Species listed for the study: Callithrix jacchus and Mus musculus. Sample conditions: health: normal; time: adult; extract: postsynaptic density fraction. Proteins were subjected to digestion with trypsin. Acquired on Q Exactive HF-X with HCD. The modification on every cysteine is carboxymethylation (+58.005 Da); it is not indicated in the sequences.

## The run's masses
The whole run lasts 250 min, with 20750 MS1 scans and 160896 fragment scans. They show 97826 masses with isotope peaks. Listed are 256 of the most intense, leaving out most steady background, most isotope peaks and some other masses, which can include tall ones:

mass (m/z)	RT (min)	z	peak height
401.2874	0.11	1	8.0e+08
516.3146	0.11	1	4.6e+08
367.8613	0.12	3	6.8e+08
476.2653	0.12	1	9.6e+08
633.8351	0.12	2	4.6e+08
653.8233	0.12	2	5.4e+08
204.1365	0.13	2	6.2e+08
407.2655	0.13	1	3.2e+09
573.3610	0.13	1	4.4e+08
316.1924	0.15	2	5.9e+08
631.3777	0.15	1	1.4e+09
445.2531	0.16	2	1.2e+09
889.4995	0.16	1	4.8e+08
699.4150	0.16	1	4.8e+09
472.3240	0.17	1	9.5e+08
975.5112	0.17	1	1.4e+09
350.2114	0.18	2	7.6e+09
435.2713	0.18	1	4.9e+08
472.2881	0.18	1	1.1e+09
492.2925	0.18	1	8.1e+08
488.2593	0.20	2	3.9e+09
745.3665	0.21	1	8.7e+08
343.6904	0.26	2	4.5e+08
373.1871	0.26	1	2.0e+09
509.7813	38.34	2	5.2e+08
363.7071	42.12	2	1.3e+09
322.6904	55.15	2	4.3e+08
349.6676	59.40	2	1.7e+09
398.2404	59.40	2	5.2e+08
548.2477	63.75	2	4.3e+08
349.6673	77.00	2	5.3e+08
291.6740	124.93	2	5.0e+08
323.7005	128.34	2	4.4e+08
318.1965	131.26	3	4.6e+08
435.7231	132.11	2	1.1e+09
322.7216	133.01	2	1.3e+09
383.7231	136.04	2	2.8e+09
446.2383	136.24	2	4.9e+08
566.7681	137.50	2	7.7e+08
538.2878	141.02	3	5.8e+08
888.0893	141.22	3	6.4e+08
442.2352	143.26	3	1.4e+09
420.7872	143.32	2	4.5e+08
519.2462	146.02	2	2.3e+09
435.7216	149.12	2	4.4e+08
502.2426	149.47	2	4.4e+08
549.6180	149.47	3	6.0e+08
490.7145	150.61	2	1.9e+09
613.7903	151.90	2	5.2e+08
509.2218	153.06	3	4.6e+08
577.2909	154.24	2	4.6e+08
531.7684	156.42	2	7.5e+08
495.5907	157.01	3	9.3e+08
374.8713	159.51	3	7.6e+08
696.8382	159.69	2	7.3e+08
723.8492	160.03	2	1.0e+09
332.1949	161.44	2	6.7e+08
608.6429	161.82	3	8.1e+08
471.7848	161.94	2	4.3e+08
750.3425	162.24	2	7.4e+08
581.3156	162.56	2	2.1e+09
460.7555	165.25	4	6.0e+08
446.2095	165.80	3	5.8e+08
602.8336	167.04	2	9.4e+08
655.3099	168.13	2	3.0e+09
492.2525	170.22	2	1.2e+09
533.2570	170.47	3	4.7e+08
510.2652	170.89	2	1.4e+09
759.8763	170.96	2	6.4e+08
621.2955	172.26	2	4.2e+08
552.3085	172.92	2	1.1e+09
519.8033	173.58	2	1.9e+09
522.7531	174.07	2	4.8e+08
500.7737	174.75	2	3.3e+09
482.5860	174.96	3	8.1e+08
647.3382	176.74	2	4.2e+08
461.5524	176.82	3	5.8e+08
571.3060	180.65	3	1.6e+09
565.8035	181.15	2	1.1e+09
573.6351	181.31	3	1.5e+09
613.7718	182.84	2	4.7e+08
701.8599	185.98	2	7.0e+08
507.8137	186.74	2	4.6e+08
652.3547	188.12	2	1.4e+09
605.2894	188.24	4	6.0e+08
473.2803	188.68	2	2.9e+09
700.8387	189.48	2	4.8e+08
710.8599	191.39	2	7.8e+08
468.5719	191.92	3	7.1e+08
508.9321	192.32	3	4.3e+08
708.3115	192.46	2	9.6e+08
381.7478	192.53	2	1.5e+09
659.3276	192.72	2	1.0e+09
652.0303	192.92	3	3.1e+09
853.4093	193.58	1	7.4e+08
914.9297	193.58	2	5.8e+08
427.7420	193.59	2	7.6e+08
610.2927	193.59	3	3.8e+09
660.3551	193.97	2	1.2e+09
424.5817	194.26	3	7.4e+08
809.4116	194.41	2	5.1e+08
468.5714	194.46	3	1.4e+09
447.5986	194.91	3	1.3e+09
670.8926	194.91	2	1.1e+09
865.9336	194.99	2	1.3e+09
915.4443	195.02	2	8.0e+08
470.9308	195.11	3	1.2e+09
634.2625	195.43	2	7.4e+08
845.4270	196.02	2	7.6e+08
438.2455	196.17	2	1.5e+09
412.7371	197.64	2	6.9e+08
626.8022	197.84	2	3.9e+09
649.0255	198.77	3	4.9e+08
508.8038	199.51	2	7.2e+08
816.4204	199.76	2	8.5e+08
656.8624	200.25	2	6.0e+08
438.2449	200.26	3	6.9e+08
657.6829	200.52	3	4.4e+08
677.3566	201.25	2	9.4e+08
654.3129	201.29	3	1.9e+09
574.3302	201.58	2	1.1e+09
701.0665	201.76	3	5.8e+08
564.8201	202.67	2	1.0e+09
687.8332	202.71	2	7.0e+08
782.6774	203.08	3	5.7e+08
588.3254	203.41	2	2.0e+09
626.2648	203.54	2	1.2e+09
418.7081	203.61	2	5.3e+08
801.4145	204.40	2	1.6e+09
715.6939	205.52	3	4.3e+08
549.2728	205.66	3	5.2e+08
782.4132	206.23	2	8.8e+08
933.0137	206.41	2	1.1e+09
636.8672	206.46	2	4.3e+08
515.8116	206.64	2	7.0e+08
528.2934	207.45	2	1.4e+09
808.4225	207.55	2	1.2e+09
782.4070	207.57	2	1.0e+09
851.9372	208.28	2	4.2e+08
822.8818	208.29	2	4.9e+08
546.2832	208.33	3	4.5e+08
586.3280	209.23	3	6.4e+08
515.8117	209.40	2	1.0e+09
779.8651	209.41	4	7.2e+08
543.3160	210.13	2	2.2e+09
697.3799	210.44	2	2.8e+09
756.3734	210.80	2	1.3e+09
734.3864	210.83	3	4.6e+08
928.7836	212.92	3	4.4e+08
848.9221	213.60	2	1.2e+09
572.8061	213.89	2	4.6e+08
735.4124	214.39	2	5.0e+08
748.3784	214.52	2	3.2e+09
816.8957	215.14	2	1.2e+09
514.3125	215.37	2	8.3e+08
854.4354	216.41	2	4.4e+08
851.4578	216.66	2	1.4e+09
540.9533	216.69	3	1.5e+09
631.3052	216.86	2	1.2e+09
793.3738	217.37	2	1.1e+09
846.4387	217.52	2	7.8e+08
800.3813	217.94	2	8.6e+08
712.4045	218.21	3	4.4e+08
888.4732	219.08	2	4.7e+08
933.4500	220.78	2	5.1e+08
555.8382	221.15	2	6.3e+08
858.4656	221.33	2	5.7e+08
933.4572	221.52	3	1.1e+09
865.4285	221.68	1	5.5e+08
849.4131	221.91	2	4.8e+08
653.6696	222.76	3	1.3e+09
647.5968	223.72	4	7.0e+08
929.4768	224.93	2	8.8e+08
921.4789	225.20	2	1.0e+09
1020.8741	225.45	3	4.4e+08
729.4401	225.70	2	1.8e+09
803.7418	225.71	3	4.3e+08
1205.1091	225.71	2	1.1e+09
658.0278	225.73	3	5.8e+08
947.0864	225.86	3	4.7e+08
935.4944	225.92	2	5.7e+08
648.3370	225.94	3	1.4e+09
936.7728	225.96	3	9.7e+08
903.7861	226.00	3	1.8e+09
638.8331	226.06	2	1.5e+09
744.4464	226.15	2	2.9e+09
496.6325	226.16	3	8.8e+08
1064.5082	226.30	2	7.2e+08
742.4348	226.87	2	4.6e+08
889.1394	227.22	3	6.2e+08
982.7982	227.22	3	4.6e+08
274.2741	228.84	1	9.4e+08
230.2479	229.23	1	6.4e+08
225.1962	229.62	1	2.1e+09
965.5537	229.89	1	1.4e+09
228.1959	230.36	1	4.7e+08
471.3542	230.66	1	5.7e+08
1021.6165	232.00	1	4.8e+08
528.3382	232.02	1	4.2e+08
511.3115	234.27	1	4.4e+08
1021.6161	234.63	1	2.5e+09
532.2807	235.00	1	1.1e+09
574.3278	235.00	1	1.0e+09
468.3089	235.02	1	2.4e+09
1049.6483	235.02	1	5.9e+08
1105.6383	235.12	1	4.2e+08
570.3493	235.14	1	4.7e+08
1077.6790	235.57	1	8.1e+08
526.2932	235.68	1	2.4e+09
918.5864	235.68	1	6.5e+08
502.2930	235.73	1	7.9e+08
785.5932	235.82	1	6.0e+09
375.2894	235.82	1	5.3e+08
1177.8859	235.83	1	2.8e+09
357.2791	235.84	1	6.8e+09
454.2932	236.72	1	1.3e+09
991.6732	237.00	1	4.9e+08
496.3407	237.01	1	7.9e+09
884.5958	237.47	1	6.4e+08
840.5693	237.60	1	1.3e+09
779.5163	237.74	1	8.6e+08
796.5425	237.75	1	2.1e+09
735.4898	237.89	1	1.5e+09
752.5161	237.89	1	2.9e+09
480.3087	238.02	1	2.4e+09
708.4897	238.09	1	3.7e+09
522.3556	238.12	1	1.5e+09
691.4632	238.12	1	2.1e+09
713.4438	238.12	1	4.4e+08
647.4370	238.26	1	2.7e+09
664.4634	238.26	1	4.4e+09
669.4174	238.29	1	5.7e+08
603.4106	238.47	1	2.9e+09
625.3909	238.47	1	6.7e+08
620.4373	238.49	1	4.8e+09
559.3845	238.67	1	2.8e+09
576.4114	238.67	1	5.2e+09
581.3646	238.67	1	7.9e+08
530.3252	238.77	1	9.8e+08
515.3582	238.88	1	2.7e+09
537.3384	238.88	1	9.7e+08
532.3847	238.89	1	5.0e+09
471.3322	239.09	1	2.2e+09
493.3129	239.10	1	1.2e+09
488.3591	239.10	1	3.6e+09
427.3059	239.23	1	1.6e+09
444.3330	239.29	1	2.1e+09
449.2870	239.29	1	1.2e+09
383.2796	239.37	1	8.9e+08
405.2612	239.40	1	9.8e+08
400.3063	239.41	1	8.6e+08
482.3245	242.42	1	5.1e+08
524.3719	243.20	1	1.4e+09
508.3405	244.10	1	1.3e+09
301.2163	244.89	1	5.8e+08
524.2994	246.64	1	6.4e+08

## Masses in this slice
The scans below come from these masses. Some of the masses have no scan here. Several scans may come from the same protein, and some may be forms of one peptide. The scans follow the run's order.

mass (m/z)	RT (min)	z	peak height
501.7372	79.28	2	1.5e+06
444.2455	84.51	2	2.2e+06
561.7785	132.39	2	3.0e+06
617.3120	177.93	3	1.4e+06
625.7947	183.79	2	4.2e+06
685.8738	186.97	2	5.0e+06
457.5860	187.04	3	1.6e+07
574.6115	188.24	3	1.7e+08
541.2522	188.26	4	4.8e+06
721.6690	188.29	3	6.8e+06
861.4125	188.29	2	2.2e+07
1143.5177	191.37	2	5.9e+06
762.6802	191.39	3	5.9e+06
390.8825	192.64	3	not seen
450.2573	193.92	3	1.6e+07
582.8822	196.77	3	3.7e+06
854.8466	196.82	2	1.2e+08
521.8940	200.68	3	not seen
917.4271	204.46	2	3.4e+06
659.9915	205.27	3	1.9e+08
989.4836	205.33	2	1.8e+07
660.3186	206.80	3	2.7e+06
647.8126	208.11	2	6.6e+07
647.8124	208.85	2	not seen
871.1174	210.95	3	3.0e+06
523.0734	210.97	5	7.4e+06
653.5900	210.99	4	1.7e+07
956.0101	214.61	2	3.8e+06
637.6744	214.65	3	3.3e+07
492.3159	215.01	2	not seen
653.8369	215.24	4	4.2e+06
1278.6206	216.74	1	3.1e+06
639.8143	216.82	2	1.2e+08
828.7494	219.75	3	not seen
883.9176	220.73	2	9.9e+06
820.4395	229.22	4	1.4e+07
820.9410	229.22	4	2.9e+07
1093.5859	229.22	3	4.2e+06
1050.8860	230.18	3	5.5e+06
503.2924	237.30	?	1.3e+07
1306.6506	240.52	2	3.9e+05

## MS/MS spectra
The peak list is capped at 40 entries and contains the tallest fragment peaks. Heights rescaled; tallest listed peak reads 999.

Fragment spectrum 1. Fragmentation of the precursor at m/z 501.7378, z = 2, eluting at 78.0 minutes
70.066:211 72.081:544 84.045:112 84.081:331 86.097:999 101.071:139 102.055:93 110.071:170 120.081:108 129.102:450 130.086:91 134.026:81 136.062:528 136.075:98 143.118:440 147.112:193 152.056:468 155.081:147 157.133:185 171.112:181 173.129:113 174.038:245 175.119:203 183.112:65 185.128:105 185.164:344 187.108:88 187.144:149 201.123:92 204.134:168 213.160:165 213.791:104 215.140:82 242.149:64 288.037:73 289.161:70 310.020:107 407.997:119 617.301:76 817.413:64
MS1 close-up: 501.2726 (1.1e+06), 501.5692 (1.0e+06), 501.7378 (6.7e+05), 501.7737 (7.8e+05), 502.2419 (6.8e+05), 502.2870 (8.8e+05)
Top candidate: QVCPLDNR
Reliability: 0.45
Alternative assignments: KTHADMDGK (0.10)
Protein: E3 ubiquitin-protein ligase RBX1 (Rbx1, P62878, Mus musculus), if the peptide is right
Ion assignments under the best match: 70.066 (P immonium) | 72.081 (V immonium) | 84.045 (Q-NH3 immonium) | 86.097 (L/I immonium) | 101.071 (a1) | 175.119 (y1) | 289.161 (y2)

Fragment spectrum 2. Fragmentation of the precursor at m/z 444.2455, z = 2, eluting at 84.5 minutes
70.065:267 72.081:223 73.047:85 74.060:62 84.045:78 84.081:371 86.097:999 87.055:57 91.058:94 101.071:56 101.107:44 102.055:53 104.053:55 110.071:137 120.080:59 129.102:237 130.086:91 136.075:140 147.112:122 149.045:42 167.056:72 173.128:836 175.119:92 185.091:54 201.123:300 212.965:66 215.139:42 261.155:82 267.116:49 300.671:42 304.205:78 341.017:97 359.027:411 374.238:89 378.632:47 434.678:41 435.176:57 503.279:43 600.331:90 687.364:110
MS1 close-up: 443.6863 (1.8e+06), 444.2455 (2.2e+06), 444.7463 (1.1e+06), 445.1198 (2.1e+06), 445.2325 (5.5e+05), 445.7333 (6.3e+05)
Top candidate: TVSEPNLK
Reliability: 0.90
Alternative assignments: TVSPENLK (0.05)
Protein: Histone deacetylase 7 (Hdac7, Q8C2B3, Mus musculus)
Ion assignments under the best match: 70.065 (P immonium) | 72.081 (V immonium) | 74.060 (a1) | 84.045 (E-H2O immonium) | 84.081 (K-NH3 immonium) | 86.097 (L/I immonium) | 87.055 (N immonium) | 101.107 (K immonium) | 102.055 (E immonium) | 129.102 (y1-H2O) | 130.086 (y1-NH3) | 147.112 (y1) | 173.128 (a2) | 201.123 (b2) | 300.671 (y5++) | 374.238 (y3) | 600.331 (y5) | 687.364 (y6)

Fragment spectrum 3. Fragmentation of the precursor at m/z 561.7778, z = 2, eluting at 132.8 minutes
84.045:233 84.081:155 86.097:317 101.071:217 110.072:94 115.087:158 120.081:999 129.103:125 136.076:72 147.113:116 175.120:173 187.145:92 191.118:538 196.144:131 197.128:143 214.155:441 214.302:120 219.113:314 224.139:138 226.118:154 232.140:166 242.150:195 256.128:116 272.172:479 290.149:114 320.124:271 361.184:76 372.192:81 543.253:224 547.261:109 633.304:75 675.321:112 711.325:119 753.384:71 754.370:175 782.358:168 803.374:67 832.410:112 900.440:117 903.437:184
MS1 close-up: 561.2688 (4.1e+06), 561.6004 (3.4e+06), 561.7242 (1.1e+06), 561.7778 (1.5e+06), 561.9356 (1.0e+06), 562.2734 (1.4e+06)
Top candidate: AFAAQEDLEK via the M+1 peak
Reliability: 0.35
Alternative assignments: SDTPYLAEAR (0.30)
Protein: Radixin (RDX, F6RLQ7), if the peptide is right
Ion assignments under the best match: 84.045 (E-H2O immonium) | 84.081 (K-NH3 immonium) | 86.097 (L/I immonium) | 101.071 (Q immonium) | 120.081 (F immonium) | 129.103 (y1-H2O) | 147.113 (y1) | 191.118 (a2) | 219.113 (b2) | 290.149 (b3) | 361.184 (b4) | 633.304 (y5) | 832.410 (y7) | 903.437 (y8)

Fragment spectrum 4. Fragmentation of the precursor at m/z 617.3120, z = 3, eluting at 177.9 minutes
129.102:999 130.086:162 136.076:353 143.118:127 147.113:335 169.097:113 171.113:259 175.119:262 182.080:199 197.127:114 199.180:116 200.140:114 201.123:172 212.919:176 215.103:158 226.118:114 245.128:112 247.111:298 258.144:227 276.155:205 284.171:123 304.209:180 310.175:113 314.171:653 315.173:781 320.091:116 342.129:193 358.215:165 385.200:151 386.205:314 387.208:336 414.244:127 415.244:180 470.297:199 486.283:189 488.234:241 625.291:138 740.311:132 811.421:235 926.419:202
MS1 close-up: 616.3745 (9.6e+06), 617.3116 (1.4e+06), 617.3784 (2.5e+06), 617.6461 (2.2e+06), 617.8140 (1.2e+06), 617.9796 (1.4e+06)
Top candidate: KLLDPEDISVDHPDEK
Reliability: 0.99
Protein: Spectrin beta chain (SPTBN1, U3CSG0)
Ion assignments: 129.102 (y1-H2O) | 130.086 (y1-NH3) | 147.113 (y1) | 258.144 (y2-H2O) | 276.155 (y2) | 342.129 (int(DPE)) | 470.297 (b4) | 488.234 (y4) | 625.291 (y5) | 811.421 (b7) | 926.419 (y8)

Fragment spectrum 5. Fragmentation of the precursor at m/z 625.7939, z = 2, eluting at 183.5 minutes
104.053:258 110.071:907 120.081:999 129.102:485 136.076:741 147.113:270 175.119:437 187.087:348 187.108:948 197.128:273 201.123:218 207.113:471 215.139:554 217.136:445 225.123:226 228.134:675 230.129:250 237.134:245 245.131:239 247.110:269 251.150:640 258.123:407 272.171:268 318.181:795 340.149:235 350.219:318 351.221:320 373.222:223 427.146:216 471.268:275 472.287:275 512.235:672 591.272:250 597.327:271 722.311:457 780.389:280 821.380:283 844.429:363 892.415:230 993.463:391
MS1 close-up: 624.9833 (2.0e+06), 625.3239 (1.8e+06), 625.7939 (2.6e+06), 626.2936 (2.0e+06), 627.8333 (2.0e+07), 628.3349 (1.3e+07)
Top candidate: AWTAVMSEAER
Reliability: 0.99
Protein: Protein kinase C and casein kinase substrate in neurons 2 (PACSIN2, A0A8J8XAB3)
Ion assignments: 104.053 (M immonium) | 175.119 (y1) | 230.129 (a2) | 258.123 (b2) | 591.272 (y5) | 722.311 (y6) | 821.380 (y7) | 892.415 (y8) | 993.463 (y9)

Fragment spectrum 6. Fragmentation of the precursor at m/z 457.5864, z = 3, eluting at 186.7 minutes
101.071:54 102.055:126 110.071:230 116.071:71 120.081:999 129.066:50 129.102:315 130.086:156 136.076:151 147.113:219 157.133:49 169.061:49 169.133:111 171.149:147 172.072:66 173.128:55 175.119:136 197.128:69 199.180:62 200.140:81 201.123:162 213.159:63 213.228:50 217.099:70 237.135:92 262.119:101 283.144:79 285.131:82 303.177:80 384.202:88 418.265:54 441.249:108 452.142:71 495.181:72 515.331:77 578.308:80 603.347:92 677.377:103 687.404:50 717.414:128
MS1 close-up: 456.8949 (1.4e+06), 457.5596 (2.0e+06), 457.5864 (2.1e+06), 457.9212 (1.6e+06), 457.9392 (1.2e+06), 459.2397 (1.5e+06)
Top candidate: FNLAEQHLGLTK
Reliability: 0.60
Protein: Spectrin beta chain (SPTBN1, U3CSG0), if the peptide is right
Ion assignments: 101.071 (Q immonium) | 102.055 (E immonium) | 110.071 (H immonium) | 116.071 (y2-NH3++) | 120.081 (F immonium) | 129.102 (y1-H2O) | 130.086 (y1-NH3) | 147.113 (y1) | 201.123 (y4-NH3++) | 262.119 (b2) | 418.265 (y4) | 603.347 (y11-H2O++)

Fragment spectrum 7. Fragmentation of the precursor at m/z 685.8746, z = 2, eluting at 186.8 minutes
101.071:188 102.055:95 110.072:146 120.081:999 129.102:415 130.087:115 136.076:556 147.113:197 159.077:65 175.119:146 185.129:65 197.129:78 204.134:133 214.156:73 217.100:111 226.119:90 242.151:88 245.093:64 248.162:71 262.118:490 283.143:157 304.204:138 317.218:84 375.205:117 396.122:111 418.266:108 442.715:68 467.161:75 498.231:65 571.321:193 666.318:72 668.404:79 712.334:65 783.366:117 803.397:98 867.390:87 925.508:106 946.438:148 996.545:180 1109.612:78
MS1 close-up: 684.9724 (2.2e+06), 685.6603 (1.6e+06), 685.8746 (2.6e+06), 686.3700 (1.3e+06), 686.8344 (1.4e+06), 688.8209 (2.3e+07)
Top candidate: FNLAEQHLGLTK
Reliability: 0.99
Protein: Spectrin beta chain (SPTBN1, U3CSG0)
Ion assignments: 101.071 (Q immonium) | 102.055 (E immonium) | 110.072 (H immonium) | 120.081 (F immonium) | 129.102 (y1-H2O) | 130.087 (y1-NH3) | 147.113 (y1) | 185.129 (int(LA)) | 245.093 (b2-NH3) | 248.162 (y2) | 262.118 (b2) | 375.205 (b3) | 418.266 (y4) | 668.404 (y6) | 925.508 (y8) | 996.545 (y9)

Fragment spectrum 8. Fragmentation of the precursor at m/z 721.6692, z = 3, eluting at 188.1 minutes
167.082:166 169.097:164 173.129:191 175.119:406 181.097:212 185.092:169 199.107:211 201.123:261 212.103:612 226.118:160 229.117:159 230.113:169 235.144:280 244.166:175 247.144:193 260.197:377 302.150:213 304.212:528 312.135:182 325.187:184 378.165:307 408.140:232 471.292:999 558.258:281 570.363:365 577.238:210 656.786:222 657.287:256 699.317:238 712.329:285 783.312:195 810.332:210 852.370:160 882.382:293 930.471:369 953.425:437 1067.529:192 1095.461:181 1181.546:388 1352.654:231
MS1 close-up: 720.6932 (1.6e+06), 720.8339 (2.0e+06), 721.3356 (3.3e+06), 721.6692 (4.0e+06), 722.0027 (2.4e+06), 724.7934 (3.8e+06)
Top candidate: KYEDICPSTHNMDVPNIK via the M+1 peak
Reliability: 0.90
Protein: Eukaryotic translation initiation factor 5A-1 (Eif5a, P63242, Mus musculus) (or a close relative)
Ion assignments: 260.197 (y2) | 325.187 (int(PNI)) | 408.140 (int(YED)) | 471.292 (y4) | 570.363 (y5) | 810.332 (b6) | 930.471 (y8) | 1067.529 (y9) | 1095.461 (b9) | 1352.654 (y12)

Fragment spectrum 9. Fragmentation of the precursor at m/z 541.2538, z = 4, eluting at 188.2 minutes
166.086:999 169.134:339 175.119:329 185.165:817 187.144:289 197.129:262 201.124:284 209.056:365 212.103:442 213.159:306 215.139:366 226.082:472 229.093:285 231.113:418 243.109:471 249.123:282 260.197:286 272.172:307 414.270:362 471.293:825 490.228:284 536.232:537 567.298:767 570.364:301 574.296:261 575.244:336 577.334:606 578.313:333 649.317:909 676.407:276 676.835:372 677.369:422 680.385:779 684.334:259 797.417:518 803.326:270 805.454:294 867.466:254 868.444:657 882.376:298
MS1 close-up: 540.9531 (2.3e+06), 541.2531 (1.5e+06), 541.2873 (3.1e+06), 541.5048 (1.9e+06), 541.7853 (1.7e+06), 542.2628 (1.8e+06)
Top candidate: KYEDICPSTHNMDVPNIK
Reliability: 0.90
Protein: Eukaryotic translation initiation factor 5A-1 (Eif5a, P63242, Mus musculus) (or a close relative)
Ion assignments: 260.197 (y2) | 471.293 (y4) | 536.232 (b4) | 570.364 (y5) | 649.317 (b5) | 676.835 (y12++)

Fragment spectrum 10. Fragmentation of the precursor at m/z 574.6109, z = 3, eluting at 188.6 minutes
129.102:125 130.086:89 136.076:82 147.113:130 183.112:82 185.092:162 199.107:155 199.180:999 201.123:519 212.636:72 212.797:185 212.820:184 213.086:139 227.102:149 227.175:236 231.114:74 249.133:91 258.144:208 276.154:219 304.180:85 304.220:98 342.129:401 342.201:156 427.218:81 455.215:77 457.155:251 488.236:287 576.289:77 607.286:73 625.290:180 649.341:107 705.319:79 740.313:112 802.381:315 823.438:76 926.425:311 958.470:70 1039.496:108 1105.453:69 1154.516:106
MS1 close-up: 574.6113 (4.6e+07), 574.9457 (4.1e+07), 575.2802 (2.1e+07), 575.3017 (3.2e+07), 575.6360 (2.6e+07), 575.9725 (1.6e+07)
Compared with scan 4, the neutral mass is about 128.10 Da lighter. Shared peaks include scan 4's y1, y2, y4, y5 and y8. Moved by the same mass: that scan's b4 to 342.201 (b3 here).
Top candidate: LLDPEDISVDHPDEK
Reliability: 0.99
Protein: Spectrin beta chain (SPTBN1, U3CSG0)
Ion assignments: 129.102 (y1-H2O) | 130.086 (y1-NH3) | 147.113 (y1) | 183.112 (int(IS-H2O)) | 185.092 (int(DP-CO)) | 199.107 (int(PE-CO)) | 199.180 (a2) | 201.123 (int(IS)) | 213.086 (int(DP)) | 227.102 (int(PE)) | 227.175 (b2) | 258.144 (y2-H2O) | 276.154 (y2) | 342.129 (int(DPE)) | 342.201 (b3) | 455.215 (int(LDPE)) | 457.155 (int(DPED)) | 488.236 (y4) | 607.286 (y5-H2O) | 625.290 (y5) | 740.313 (y6) | 926.425 (y8) | 1039.496 (y9) | 1154.516 (y10)

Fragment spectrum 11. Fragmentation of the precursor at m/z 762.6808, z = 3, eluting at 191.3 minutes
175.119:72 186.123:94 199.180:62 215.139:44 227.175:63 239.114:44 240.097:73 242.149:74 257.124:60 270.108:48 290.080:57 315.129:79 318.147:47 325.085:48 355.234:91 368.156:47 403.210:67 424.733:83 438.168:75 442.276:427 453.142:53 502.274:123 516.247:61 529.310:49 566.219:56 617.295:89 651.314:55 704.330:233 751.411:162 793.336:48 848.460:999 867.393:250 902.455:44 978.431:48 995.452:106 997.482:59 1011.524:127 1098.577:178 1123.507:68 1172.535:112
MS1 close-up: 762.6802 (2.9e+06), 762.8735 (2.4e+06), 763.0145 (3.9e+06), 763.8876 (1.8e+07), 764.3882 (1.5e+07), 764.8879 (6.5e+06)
Top candidate: ATDYDNIEIQQQYSDVNNR
Reliability: 0.99
Protein: Spectrin beta chain (SPTBN1, U3CSG0)
Ion assignments: 175.119 (y1) | 270.108 (b3-H2O) | 403.210 (y3) | 502.274 (y4) | 566.219 (b5) | 617.295 (y5) | 704.330 (y6) | 793.336 (b7) | 867.393 (y7) | 978.431 (y8-NH3) | 995.452 (y8) | 1123.507 (y9)

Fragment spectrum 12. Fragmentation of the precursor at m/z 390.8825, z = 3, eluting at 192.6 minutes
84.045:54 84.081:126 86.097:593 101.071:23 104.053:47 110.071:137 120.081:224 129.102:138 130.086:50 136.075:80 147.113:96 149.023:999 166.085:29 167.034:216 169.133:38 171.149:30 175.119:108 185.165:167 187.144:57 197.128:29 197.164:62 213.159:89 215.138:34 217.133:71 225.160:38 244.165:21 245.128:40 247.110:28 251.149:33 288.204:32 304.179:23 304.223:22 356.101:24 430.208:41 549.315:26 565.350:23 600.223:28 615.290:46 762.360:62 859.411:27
Top candidate: LVVPFCGHIK
Reliability: 0.99
Protein: Galectin (F6S2C8)
Ion assignments: 84.081 (K-NH3 immonium) | 86.097 (L/I immonium) | 110.071 (H immonium) | 120.081 (F immonium) | 129.102 (y1-H2O) | 130.086 (y1-NH3) | 147.113 (y1) | 185.165 (a2) | 213.159 (b2) | 356.101 (int(CGH)) | 430.208 (y7++) | 600.223 (int(PFCGH)) | 615.290 (y5) | 762.360 (y6) | 859.411 (y7)

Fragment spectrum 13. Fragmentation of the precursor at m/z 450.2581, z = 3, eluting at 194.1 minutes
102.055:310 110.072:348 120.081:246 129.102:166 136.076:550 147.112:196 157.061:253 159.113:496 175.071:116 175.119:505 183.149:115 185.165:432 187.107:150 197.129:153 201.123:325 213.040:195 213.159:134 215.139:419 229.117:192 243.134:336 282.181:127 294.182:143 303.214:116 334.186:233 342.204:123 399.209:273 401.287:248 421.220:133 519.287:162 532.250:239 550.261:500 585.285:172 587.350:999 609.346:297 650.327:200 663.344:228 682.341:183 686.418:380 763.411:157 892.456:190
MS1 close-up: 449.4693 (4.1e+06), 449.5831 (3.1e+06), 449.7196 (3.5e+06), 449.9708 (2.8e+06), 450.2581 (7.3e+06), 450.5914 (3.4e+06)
Top candidate: TLTLKELQQM[Oxidation]K
Reliability: 0.50
Protein: Neuroblastoma-amplified sequence (NBAS, U3FE21), if the peptide is right
Ion assignments: 102.055 (E immonium) | 129.102 (y1-H2O) | 147.112 (y1) | 197.129 (b2-H2O) | 215.139 (b2) | 532.250 (y4-H2O) | 550.261 (y4) | 663.344 (y5) | 686.418 (b6)

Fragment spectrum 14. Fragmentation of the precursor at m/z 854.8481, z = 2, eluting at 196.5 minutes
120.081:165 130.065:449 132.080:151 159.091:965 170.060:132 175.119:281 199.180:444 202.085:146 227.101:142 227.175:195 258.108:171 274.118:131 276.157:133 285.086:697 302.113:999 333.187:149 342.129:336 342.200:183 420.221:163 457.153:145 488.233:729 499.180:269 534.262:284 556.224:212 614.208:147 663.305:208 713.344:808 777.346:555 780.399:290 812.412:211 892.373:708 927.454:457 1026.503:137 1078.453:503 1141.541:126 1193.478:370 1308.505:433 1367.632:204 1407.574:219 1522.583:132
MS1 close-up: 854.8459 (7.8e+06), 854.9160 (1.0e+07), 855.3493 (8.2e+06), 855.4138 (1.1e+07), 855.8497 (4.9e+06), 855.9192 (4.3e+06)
Top candidate: WDVDDWDNENSSAR
Reliability: 0.99
Protein: Spectrin beta chain (SPTBN1, U3CSG0)
Ion assignments: 159.091 (W immonium) | 175.119 (y1) | 274.118 (a2) | 302.113 (b2) | 333.187 (y3) | 420.221 (y4) | 534.262 (y5) | 663.305 (y6) | 777.346 (y7) | 892.373 (y8) | 1078.453 (y9) | 1193.478 (y10) | 1308.505 (y11) | 1407.574 (y12)

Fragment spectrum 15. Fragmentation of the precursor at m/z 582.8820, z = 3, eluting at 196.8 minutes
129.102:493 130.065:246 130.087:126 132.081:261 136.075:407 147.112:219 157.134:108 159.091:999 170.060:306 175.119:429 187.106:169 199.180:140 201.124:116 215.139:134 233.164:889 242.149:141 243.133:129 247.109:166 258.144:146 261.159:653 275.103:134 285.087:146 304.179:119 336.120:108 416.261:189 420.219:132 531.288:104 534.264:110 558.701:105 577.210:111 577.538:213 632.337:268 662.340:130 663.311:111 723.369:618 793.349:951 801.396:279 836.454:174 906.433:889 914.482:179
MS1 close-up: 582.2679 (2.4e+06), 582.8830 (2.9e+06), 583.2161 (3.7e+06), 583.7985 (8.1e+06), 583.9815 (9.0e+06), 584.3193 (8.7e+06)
Top candidate: WDVDDWDNENSSAR plus a calcium ion in place of two protons (+37.947 Da), site not determined
Reliability: 0.40
Protein: Spectrin beta chain (SPTBN1, U3CSG0), if the peptide is right
Ion assignments: 159.091 (W immonium) | 175.119 (y1) | 420.219 (y4) | 534.264 (y5) | 558.701 (y9++) | 577.210 (p-NH3+++) | 663.311 (y6)

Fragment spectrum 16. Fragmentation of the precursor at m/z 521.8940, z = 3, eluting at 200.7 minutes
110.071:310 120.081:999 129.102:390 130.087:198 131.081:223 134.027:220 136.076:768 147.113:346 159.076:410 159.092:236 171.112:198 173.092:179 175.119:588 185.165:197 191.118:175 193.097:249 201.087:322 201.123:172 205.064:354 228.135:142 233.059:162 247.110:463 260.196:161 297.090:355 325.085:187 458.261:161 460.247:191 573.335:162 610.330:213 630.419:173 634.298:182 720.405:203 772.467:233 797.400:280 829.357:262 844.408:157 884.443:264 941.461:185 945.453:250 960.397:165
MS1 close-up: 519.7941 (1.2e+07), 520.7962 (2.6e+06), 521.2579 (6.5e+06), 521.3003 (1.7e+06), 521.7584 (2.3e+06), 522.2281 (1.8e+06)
Top candidate: LCTDLMNCLHER
Reliability: 0.90
Protein: Protein kinase C and casein kinase substrate in neurons 2 (PACSIN2, A0A8J8XAB3)
Ion assignments: 110.071 (H immonium) | 175.119 (y1) | 247.110 (a2) | 829.357 (y6) | 960.397 (y7)

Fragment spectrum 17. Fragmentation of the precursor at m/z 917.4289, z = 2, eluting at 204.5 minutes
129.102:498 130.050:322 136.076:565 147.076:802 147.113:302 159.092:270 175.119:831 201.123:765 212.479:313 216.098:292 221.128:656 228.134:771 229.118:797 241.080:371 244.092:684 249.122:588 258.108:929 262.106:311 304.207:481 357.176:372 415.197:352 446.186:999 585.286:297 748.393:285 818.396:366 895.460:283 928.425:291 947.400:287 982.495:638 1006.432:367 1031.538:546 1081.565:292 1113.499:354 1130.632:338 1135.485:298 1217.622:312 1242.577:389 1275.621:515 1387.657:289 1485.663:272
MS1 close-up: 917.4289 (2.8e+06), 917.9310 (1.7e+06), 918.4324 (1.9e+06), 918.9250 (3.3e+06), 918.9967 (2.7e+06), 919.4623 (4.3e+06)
Top candidate: DLLNELESSKEEPSQD via the M+1 peak
Reliability: 0.90
Ion assignments: 201.123 (a2) | 229.118 (b2) | 244.092 (y2-H2O) | 262.106 (y2) | 357.176 (int(LNE)) | 446.186 (y4) | 585.286 (b5) | 1006.432 (y9) | 1135.485 (y10) | 1387.657 (b12)

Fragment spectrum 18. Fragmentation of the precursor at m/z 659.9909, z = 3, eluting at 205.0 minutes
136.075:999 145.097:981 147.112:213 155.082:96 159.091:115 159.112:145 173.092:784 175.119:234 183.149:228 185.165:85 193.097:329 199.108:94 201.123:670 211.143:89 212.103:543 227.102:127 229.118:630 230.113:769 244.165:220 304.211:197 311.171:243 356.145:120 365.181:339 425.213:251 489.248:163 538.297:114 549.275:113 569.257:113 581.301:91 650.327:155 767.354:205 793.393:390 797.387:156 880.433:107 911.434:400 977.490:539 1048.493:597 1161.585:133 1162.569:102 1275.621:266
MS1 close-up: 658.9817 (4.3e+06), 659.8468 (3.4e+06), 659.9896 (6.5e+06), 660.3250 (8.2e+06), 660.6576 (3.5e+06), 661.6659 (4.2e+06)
Top candidate: TAGYPNVNIHNFTTSWR
Reliability: 0.99
Protein: Spectrin beta chain (SPTBN1, U3CSG0)
Ion assignments: 136.075 (Y immonium) | 145.097 (a2) | 155.082 (b2-H2O) | 159.091 (W immonium) | 173.092 (b2) | 175.119 (y1) | 212.103 (b3-H2O) | 230.113 (b3) | 311.171 (int(PNV)) | 425.213 (int(PNVN)) | 538.297 (int(PNVNI)) | 549.275 (y4) | 581.301 (y9++) | 650.327 (y5) | 793.393 (y13++) | 797.387 (y6) | 911.434 (y7) | 1048.493 (y8) | 1161.585 (y9) | 1275.621 (y10)

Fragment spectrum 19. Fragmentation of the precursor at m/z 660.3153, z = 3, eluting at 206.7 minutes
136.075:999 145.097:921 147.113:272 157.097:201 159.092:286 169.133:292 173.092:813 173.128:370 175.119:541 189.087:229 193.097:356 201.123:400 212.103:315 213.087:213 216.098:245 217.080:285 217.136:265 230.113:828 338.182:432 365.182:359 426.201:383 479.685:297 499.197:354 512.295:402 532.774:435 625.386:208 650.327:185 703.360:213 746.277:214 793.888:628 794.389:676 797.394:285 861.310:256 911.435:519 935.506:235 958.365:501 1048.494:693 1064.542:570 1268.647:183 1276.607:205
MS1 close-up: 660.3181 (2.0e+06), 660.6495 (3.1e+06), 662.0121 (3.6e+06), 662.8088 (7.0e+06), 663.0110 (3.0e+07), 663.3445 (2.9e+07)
Against scan 18, this peptide measures about 0.97 Da heavier. Recurring here: scan 18's b2, b3, y1, y5, y6, y7 and y8. Shifted by that mass, divided by the ion's charge: that scan's y10 to 1276.607, y13++ to 793.888.
Top candidate: TAGYPNVN[Deamidated]IHNFTTSWR
Reliability: 0.90
Alternative assignments: TAGYPN[Deamidated]VNIHNFTTSWR (0.05)
Protein: Spectrin beta chain (SPTBN1, U3CSG0)
Ion assignments under the best match: 136.075 (Y immonium) | 145.097 (a2) | 159.092 (W immonium) | 173.092 (b2) | 175.119 (y1) | 189.087 (int(TS)) | 212.103 (b3-H2O) | 230.113 (b3) | 426.201 (int(PNVN[Deamidated])) | 650.327 (y5) | 793.888 (y13++) | 794.389 (y13++ iso1) | 797.394 (y6) | 911.435 (y7) | 1048.494 (y8) | 1276.607 (y10)

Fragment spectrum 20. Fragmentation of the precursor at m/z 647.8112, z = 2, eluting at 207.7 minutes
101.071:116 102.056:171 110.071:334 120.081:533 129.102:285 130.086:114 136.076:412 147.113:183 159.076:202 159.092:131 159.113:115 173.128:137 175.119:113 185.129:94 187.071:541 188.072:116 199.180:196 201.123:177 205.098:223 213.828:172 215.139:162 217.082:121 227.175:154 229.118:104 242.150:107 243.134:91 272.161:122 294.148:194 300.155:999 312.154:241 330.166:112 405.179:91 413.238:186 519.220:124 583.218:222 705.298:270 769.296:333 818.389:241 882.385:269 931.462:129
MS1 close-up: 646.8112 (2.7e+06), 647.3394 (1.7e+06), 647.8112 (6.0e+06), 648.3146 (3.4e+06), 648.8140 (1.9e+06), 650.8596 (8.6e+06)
Top candidate: DALLLWCQM[Oxidation]K
Reliability: 0.99
Protein: Spectrin beta chain (SPTBN1, U3CSG0) (or a close relative)
Ion assignments: 101.071 (Q immonium) | 129.102 (y1-H2O) | 130.086 (y1-NH3) | 147.113 (y1) | 159.076 (a2) | 159.092 (W immonium) | 185.129 (int(AL)) | 187.071 (b2) | 188.072 (b2 iso1) | 199.180 (int(LL-CO)) | 227.175 (int(LL)) | 272.161 (a3) | 294.148 (y2) | 300.155 (b3) | 405.179 (y3-NH3) | 413.238 (b4) | 519.220 (y4-CH4SO) | 583.218 (y4) | 705.298 (y5-CH4SO) | 769.296 (y5) | 818.389 (y6-CH4SO) | 882.385 (y6) | 931.462 (y7-CH4SO)

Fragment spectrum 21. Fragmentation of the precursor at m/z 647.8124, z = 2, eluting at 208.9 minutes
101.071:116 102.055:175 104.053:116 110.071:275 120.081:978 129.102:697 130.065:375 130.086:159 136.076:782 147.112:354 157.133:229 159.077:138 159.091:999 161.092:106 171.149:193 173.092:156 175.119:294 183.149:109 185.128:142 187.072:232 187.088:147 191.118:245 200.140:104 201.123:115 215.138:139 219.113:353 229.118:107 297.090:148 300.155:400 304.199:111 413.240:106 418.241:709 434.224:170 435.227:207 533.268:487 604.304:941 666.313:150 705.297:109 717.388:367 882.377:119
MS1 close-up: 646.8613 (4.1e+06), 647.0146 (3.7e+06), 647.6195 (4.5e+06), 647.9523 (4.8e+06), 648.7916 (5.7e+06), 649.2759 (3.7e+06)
The same precursor as scan 20. The peaks in common include scan 20's b2, b3, b4, y1 and y6.
Top candidate: DALLLWCQM[Oxidation]K
Reliability: 0.90
Protein: Spectrin beta chain (SPTBN1, U3CSG0) (or a close relative)
Ion assignments: 101.071 (Q immonium) | 104.053 (M immonium) | 129.102 (y1-H2O) | 130.086 (y1-NH3) | 147.112 (y1) | 159.077 (a2) | 159.091 (W immonium) | 187.072 (b2) | 300.155 (b3) | 413.240 (b4) | 705.297 (y5-CH4SO) | 882.377 (y6)

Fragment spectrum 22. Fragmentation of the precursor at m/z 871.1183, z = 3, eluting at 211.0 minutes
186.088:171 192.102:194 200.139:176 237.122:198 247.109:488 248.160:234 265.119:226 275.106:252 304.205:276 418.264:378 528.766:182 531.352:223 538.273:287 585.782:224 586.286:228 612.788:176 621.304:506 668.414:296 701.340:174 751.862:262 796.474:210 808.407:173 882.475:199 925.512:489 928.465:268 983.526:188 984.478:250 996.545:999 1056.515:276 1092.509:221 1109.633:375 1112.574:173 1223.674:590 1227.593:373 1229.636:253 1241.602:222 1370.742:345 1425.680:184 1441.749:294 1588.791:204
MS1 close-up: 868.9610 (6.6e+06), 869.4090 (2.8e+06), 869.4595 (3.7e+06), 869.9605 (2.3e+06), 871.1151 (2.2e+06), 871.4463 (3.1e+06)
Against scan 7, this peptide measures about 1240.60 Da heavier. Shared peaks include scan 7's y2, y4, y6, y8 and y9.
Top candidate: KSNAHYNLQNAFNLAEQHLGLTK
Reliability: 0.99
Protein: Spectrin beta chain (SPTBN1, U3CSG0)
Ion assignments: 186.088 (int(NA)) | 248.160 (y2) | 418.264 (y4) | 528.766 (b9++) | 531.352 (y5) | 538.273 (b5) | 585.782 (b10++) | 586.286 (b10++ iso1) | 612.788 (b11-NH3++) | 621.304 (b11++) | 668.414 (y6) | 701.340 (b6) | 751.862 (b13++) | 796.474 (y7) | 808.407 (b14++) | 925.512 (y8) | 928.465 (b8) | 996.545 (y9) | 1056.515 (b9) | 1109.633 (y10) | 1223.674 (y11) | 1241.602 (b11) | 1370.742 (y12)

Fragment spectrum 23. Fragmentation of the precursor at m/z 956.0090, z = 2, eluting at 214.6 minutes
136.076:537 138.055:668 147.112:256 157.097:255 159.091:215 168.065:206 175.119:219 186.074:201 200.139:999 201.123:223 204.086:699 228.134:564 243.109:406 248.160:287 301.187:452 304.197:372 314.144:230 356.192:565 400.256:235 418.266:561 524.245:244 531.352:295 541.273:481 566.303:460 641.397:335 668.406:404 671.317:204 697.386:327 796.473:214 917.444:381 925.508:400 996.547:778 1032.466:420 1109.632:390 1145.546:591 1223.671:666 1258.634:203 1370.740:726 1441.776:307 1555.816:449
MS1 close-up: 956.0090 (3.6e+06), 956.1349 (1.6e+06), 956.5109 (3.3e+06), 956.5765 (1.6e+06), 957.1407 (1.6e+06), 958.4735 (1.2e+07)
Relative to scan 7, the neutral mass is about 540.27 Da heavier. Shared peaks include that scan's y1, y2, y4, y6, y8 and y9.
Top candidate: NLQNAFNLAEQHLGLTK
Reliability: 0.99
Protein: Spectrin beta chain (SPTBN1, U3CSG0)
Ion assignments: 147.112 (y1) | 200.139 (a2) | 228.134 (b2) | 243.109 (int(QN)) | 248.160 (y2) | 314.144 (int(QNA)) | 356.192 (b3) | 400.256 (y4-H2O) | 418.266 (y4) | 524.245 (b5-NH3) | 531.352 (y5) | 541.273 (b5) | 668.406 (y6) | 671.317 (b6-NH3) | 796.473 (y7) | 925.508 (y8) | 996.547 (y9) | 1109.632 (y10) | 1223.671 (y11) | 1370.740 (y12) | 1441.776 (y13) | 1555.816 (y14)

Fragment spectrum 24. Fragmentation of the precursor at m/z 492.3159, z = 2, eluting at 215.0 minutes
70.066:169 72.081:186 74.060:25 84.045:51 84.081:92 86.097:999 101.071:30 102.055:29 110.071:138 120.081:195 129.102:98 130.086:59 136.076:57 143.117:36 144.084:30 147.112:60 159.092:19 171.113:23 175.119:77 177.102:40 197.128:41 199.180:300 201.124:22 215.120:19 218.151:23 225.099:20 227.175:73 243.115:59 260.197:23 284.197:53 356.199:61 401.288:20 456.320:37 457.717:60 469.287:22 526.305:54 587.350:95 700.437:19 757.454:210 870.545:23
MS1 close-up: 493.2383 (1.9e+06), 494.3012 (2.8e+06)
Top candidate: LLGLGELLR
Reliability: 0.99
Protein: Neuroblastoma-amplified sequence (NBAS, U3FE21)
Ion assignments: 84.045 (E-H2O immonium) | 86.097 (L/I immonium) | 102.055 (E immonium) | 143.117 (int(LG-CO)) | 171.113 (int(LG)) | 175.119 (y1) | 199.180 (a2) | 227.175 (b2) | 284.197 (b3) | 401.288 (y3) | 587.350 (y5) | 700.437 (y6) | 757.454 (y7) | 870.545 (y8)

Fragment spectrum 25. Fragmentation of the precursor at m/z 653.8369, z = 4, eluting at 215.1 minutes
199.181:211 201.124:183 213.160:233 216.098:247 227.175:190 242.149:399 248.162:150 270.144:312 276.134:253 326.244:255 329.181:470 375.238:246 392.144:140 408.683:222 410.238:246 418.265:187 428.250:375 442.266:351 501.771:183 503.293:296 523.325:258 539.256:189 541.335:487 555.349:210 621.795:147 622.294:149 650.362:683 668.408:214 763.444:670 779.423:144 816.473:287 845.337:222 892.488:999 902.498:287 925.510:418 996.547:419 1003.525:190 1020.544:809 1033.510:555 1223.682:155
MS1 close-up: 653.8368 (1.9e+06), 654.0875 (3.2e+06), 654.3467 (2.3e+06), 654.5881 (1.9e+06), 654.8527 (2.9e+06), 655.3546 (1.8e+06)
Relative to scan 22, this peptide measures about 0.99 Da heavier. The peaks in common include scan 22's y2, y4, y6, y8, y9 and y11. Shifted by that mass, divided by the ion's charge: scan 22's b5 to 539.256, b11++ to 621.795.
Top candidate: KSN[Deamidated]AHYNLQNAFNLAEQHLGLTK
Reliability: 0.75
Protein: Spectrin beta chain (SPTBN1, U3CSG0), if the peptide is right
Ion assignments: 201.124 (y4-NH3++) | 248.162 (y2) | 408.683 (b7++) | 418.265 (y4) | 539.256 (b5) | 621.795 (b11++) | 622.294 (b11++ iso1) | 668.408 (y6) | 925.510 (y8) | 996.547 (y9) | 1223.682 (y11)

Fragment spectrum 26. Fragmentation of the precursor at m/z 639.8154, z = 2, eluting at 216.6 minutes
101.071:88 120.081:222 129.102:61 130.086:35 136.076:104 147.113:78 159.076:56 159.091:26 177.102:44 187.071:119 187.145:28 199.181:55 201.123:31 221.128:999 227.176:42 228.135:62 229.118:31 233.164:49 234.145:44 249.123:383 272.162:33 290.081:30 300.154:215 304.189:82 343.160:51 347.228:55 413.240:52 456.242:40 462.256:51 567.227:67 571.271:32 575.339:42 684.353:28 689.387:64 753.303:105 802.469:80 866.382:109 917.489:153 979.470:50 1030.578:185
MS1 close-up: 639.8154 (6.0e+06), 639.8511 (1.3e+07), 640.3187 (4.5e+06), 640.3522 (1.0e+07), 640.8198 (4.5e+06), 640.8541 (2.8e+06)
Relative to scan 20, this peptide measures about 15.99 Da lighter. Recurring here: that scan's b2, b3, b4 and y1. Moved by the same mass: that scan's y4 to 567.227, y5 to 753.303, y6 to 866.382.
Top candidate: DALLLWCQMK
Reliability: 0.99
Protein: Spectrin beta chain (SPTBN1, U3CSG0) (or a close relative)
Ion assignments: 101.071 (Q immonium) | 129.102 (y1-H2O) | 130.086 (y1-NH3) | 147.113 (y1) | 159.076 (a2) | 159.091 (W immonium) | 187.071 (b2) | 272.162 (a3) | 300.154 (b3) | 413.240 (b4) | 567.227 (y4) | 753.303 (y5) | 866.382 (y6) | 979.470 (y7)

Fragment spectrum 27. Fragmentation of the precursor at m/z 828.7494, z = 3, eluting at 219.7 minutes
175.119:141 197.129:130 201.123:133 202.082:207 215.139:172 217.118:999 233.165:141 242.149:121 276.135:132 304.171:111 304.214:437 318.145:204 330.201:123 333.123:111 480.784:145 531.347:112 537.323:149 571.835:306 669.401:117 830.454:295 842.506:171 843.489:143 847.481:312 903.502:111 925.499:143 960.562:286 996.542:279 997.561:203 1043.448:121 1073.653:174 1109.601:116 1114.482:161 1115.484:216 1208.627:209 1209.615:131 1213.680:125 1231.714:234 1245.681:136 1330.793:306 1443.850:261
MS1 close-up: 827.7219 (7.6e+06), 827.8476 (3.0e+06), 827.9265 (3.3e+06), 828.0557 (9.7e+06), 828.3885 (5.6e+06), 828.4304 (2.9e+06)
Relative to scan 22, this peptide measures about 127.11 Da lighter. The peaks in common include that scan's y5, y8 and y9. Shifted by that mass: that scan's b11 to 1114.482 (b10 here).
Top candidate: SNAHYNLQN[Deamidated]AFNLAEQHLGLTK
Reliability: 0.55
Alternative assignments: SNAHYN[Deamidated]LQNAFNLAEQHLGLTK (0.30)
Protein: Spectrin beta chain (SPTBN1, U3CSG0), if the peptide is right
Ion assignments under the best match: 201.123 (y4-NH3++) | 202.082 (b2) | 531.347 (y5) | 925.499 (y8) | 996.542 (y9) | 1043.448 (b9) | 1114.482 (b10) | 1115.484 (b10 iso1)

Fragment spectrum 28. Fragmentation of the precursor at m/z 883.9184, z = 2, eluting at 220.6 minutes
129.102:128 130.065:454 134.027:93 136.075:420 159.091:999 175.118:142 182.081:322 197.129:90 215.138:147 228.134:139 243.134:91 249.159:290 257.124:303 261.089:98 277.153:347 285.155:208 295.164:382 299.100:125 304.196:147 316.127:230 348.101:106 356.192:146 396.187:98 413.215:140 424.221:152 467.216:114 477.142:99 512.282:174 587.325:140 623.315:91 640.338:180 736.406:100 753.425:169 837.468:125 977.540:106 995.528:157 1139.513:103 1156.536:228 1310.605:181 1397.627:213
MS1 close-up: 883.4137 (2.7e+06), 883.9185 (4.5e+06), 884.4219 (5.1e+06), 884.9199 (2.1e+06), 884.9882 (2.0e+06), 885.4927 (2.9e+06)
Top candidate: AANLSGDCSLVNEIFR
Reliability: 0.90
Protein: Mitochondrial inner membrane protease ATP23 (ATP23, F7AHH1)
Ion assignments: 175.118 (y1) | 257.124 (b3) | 977.540 (y8) | 1310.605 (y11) | 1397.627 (y12)

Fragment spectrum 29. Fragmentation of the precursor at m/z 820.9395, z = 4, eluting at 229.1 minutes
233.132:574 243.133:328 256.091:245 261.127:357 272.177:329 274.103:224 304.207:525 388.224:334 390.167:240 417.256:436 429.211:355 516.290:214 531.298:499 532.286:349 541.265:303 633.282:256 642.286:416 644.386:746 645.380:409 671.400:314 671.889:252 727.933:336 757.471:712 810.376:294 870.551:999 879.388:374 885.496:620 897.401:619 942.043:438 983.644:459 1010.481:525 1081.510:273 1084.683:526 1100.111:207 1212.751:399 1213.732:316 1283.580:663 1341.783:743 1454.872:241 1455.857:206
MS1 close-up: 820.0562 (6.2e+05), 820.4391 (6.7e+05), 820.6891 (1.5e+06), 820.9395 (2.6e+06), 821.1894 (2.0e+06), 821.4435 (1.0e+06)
Top candidate: M[Oxidation]IEKYESLASDLLEWIEQTIIILNNRK via the M+2 peak
Reliability: 0.99
Protein: Spectrin beta chain (SPTBN1, U3CSG0)
Ion assignments: 233.132 (a2) | 243.133 (int(IE)) | 256.091 (int(ASD-H2O)) | 261.127 (b2) | 274.103 (int(ASD)) | 390.167 (b3) | 417.256 (y3) | 429.211 (int(LEW)) | 531.298 (y4) | 541.265 (b9++) | 633.282 (b11-H2O++) | 642.286 (b11++) | 644.386 (y5) | 671.400 (y11++) | 727.933 (y12++) | 757.471 (y6) | 810.376 (b6) | 870.551 (y7) | 879.388 (b7-H2O) | 885.496 (y14++) | 897.401 (b7) | 942.043 (y15++) | 983.644 (y8) | 1010.481 (b8) | 1081.510 (b9) | 1084.683 (y9) | 1212.751 (y10) | 1283.580 (b11) | 1341.783 (y11) | 1454.872 (y12)

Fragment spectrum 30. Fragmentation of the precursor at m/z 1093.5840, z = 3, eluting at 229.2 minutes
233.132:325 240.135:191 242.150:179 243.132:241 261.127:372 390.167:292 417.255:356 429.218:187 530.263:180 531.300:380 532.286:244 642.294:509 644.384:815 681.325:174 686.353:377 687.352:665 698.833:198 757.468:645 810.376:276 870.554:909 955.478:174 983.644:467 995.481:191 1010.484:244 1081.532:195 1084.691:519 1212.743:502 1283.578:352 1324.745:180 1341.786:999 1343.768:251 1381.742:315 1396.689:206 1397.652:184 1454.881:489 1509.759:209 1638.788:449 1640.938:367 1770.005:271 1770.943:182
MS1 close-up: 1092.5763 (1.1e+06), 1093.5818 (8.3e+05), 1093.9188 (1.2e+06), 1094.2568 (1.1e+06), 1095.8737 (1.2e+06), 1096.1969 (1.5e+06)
Top candidate: M[Oxidation]IEKYESLASDLLEWIEQTIIILNNRK
Reliability: 0.99
Protein: Spectrin beta chain (SPTBN1, U3CSG0)
Ion assignments: 233.132 (a2) | 243.132 (int(IE)) | 261.127 (b2) | 390.167 (b3) | 417.255 (y3) | 531.300 (y4) | 642.294 (b11++) | 644.384 (y5) | 681.325 (b5) | 698.833 (b12++) | 757.468 (y6) | 810.376 (b6) | 870.554 (y7) | 983.644 (y8) | 1010.484 (b8) | 1081.532 (b9) | 1084.691 (y9) | 1212.743 (y10) | 1283.578 (b11) | 1324.745 (y11-NH3) | 1341.786 (y11) | 1396.689 (b12) | 1454.881 (y12) | 1509.759 (b13) | 1638.788 (b14) | 1640.938 (y13) | 1770.005 (y14)

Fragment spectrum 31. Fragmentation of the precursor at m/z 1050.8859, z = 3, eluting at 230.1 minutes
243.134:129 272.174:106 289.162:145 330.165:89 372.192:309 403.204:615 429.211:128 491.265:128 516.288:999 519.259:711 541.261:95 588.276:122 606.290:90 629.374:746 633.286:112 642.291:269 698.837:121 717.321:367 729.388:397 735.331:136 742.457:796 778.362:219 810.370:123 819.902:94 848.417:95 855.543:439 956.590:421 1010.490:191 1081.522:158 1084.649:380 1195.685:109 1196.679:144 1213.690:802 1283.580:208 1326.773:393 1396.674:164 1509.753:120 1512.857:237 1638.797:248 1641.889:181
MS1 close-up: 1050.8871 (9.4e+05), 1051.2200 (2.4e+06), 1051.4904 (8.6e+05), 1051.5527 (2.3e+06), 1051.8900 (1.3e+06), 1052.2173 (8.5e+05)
Against scan 30, the neutral mass is about 128.09 Da lighter. Recurring here: scan 30's b8, b9, b11, b11++, b12, b12++, b13 and b14. Shifted by that mass: scan 30's y3 to 289.162 (y2 here), y4 to 403.204 (y3 here), y5 to 516.288 (y4 here), y6 to 629.374 (y5 here), y7 to 742.457 (y6 here).
Top candidate: M[Oxidation]IEKYESLASDLLEWIEQTIIILNNR
Reliability: 0.99
Protein: Spectrin beta chain (SPTBN1, U3CSG0)
Ion assignments: 243.134 (int(IE)) | 289.162 (y2) | 330.165 (int(ESL)) | 403.204 (y3) | 429.211 (int(LEW)) | 516.288 (y4) | 541.261 (b9++) | 629.374 (y5) | 633.286 (b11-H2O++) | 642.291 (b11++) | 698.837 (b12++) | 742.457 (y6) | 810.370 (b6) | 819.902 (b14++) | 855.543 (y7) | 956.590 (y8) | 1010.490 (b8) | 1081.522 (b9) | 1084.649 (y9) | 1195.685 (y10-H2O) | 1196.679 (y10-H2O iso1) | 1213.690 (y10) | 1283.580 (b11) | 1326.773 (y11) | 1396.674 (b12) | 1509.753 (b13) | 1512.857 (y12) | 1638.797 (b14) | 1641.889 (y13)

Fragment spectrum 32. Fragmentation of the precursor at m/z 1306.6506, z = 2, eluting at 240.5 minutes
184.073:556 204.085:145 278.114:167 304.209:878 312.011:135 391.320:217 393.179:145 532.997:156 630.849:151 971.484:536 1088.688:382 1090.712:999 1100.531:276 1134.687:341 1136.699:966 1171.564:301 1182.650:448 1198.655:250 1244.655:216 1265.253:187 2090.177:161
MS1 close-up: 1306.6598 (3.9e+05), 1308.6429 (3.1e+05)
Top candidate: unknown

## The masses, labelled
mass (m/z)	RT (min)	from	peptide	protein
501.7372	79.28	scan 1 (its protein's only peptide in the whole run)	QVCPLDNR (only a guess)	Rbx1, if the peptide is right (rests on one peptide)
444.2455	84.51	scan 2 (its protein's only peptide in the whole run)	TVSEPNLK	Hdac7 (rests on one peptide)
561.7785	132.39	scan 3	AFAAQEDLEK via the M+1 peak (only a guess)	RDX, if the peptide is right
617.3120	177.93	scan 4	KLLDPEDISVDHPDEK	SPTBN1
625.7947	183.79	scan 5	AWTAVMSEAER	PACSIN2
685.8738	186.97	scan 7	FNLAEQHLGLTK	SPTBN1
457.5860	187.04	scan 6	FNLAEQHLGLTK (uncertain)	SPTBN1, if the peptide is right
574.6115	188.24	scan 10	LLDPEDISVDHPDEK	SPTBN1
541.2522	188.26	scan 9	KYEDICPSTHNMDVPNIK	Eif5a (or a close relative)
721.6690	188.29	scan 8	KYEDICPSTHNMDVPNIK via the M+1 peak	Eif5a (or a close relative)
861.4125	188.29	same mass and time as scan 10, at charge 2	LLDPEDISVDHPDEK	SPTBN1
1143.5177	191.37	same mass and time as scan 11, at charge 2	ATDYDNIEIQQQYSDVNNR	SPTBN1
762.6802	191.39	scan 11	ATDYDNIEIQQQYSDVNNR	SPTBN1
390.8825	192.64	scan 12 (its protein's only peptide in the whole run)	LVVPFCGHIK	Galectin (F6S2C8) (rests on one peptide)
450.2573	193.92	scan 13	TLTLKELQQM[Oxidation]K (only a guess)	NBAS, if the peptide is right
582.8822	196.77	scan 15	WDVDDWDNENSSAR and a calcium ion in place of two protons (+37.947 Da), position not fixed by the fragments (only a guess)	SPTBN1, if the peptide is right
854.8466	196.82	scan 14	WDVDDWDNENSSAR	SPTBN1
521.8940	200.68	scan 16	LCTDLMNCLHER	PACSIN2
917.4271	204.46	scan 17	DLLNELESSKEEPSQD via the M+1 peak	-
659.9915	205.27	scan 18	TAGYPNVNIHNFTTSWR	SPTBN1
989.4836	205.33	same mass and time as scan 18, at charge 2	TAGYPNVNIHNFTTSWR	SPTBN1
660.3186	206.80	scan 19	TAGYPNVN[Deamidated]IHNFTTSWR (site uncertain)	SPTBN1
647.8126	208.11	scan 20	DALLLWCQM[Oxidation]K	SPTBN1 (or a close relative)
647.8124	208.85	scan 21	DALLLWCQM[Oxidation]K	SPTBN1 (or a close relative)
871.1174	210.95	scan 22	KSNAHYNLQNAFNLAEQHLGLTK	SPTBN1
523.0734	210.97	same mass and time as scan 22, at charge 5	KSNAHYNLQNAFNLAEQHLGLTK	SPTBN1
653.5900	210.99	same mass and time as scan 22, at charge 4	KSNAHYNLQNAFNLAEQHLGLTK	SPTBN1
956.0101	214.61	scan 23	NLQNAFNLAEQHLGLTK	SPTBN1
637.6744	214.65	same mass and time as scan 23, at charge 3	NLQNAFNLAEQHLGLTK	SPTBN1
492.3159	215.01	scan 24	LLGLGELLR	NBAS
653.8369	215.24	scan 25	KSN[Deamidated]AHYNLQNAFNLAEQHLGLTK (uncertain)	SPTBN1, if the peptide is right
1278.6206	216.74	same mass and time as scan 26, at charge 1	DALLLWCQMK	SPTBN1 (or a close relative)
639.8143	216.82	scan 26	DALLLWCQMK	SPTBN1 (or a close relative)
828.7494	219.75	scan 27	SNAHYNLQN[Deamidated]AFNLAEQHLGLTK (uncertain)	SPTBN1, if the peptide is right
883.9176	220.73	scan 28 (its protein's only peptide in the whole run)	AANLSGDCSLVNEIFR	ATP23 (rests on one peptide)
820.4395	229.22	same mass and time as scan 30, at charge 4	M[Oxidation]IEKYESLASDLLEWIEQTIIILNNRK	SPTBN1
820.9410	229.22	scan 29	M[Oxidation]IEKYESLASDLLEWIEQTIIILNNRK via the M+2 peak	SPTBN1
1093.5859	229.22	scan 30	M[Oxidation]IEKYESLASDLLEWIEQTIIILNNRK	SPTBN1
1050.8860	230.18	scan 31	M[Oxidation]IEKYESLASDLLEWIEQTIIILNNR	SPTBN1
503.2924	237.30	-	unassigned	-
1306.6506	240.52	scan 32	unassigned	-

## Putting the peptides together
- Scans 4, 7, 10, 11, 14, 18, 19, 20, 21, 22, 23, 26, 29, 30 and 31: 11 peptides of Spectrin beta chain (SPTBN1, U3CSG0). These scans cover residues 6-38, 177-203, 227-264 and 303-329 of its 2364 residues. 1 of the peptides could also come from a close relative. Scans 6, 15, 25 and 27 may belong here too.
- Scans 5 and 16: 2 peptides of Protein kinase C and casein kinase substrate in neurons 2 (PACSIN2, A0A8J8XAB3). These scans cover residues 37-48 and 82-92 of its 516 residues.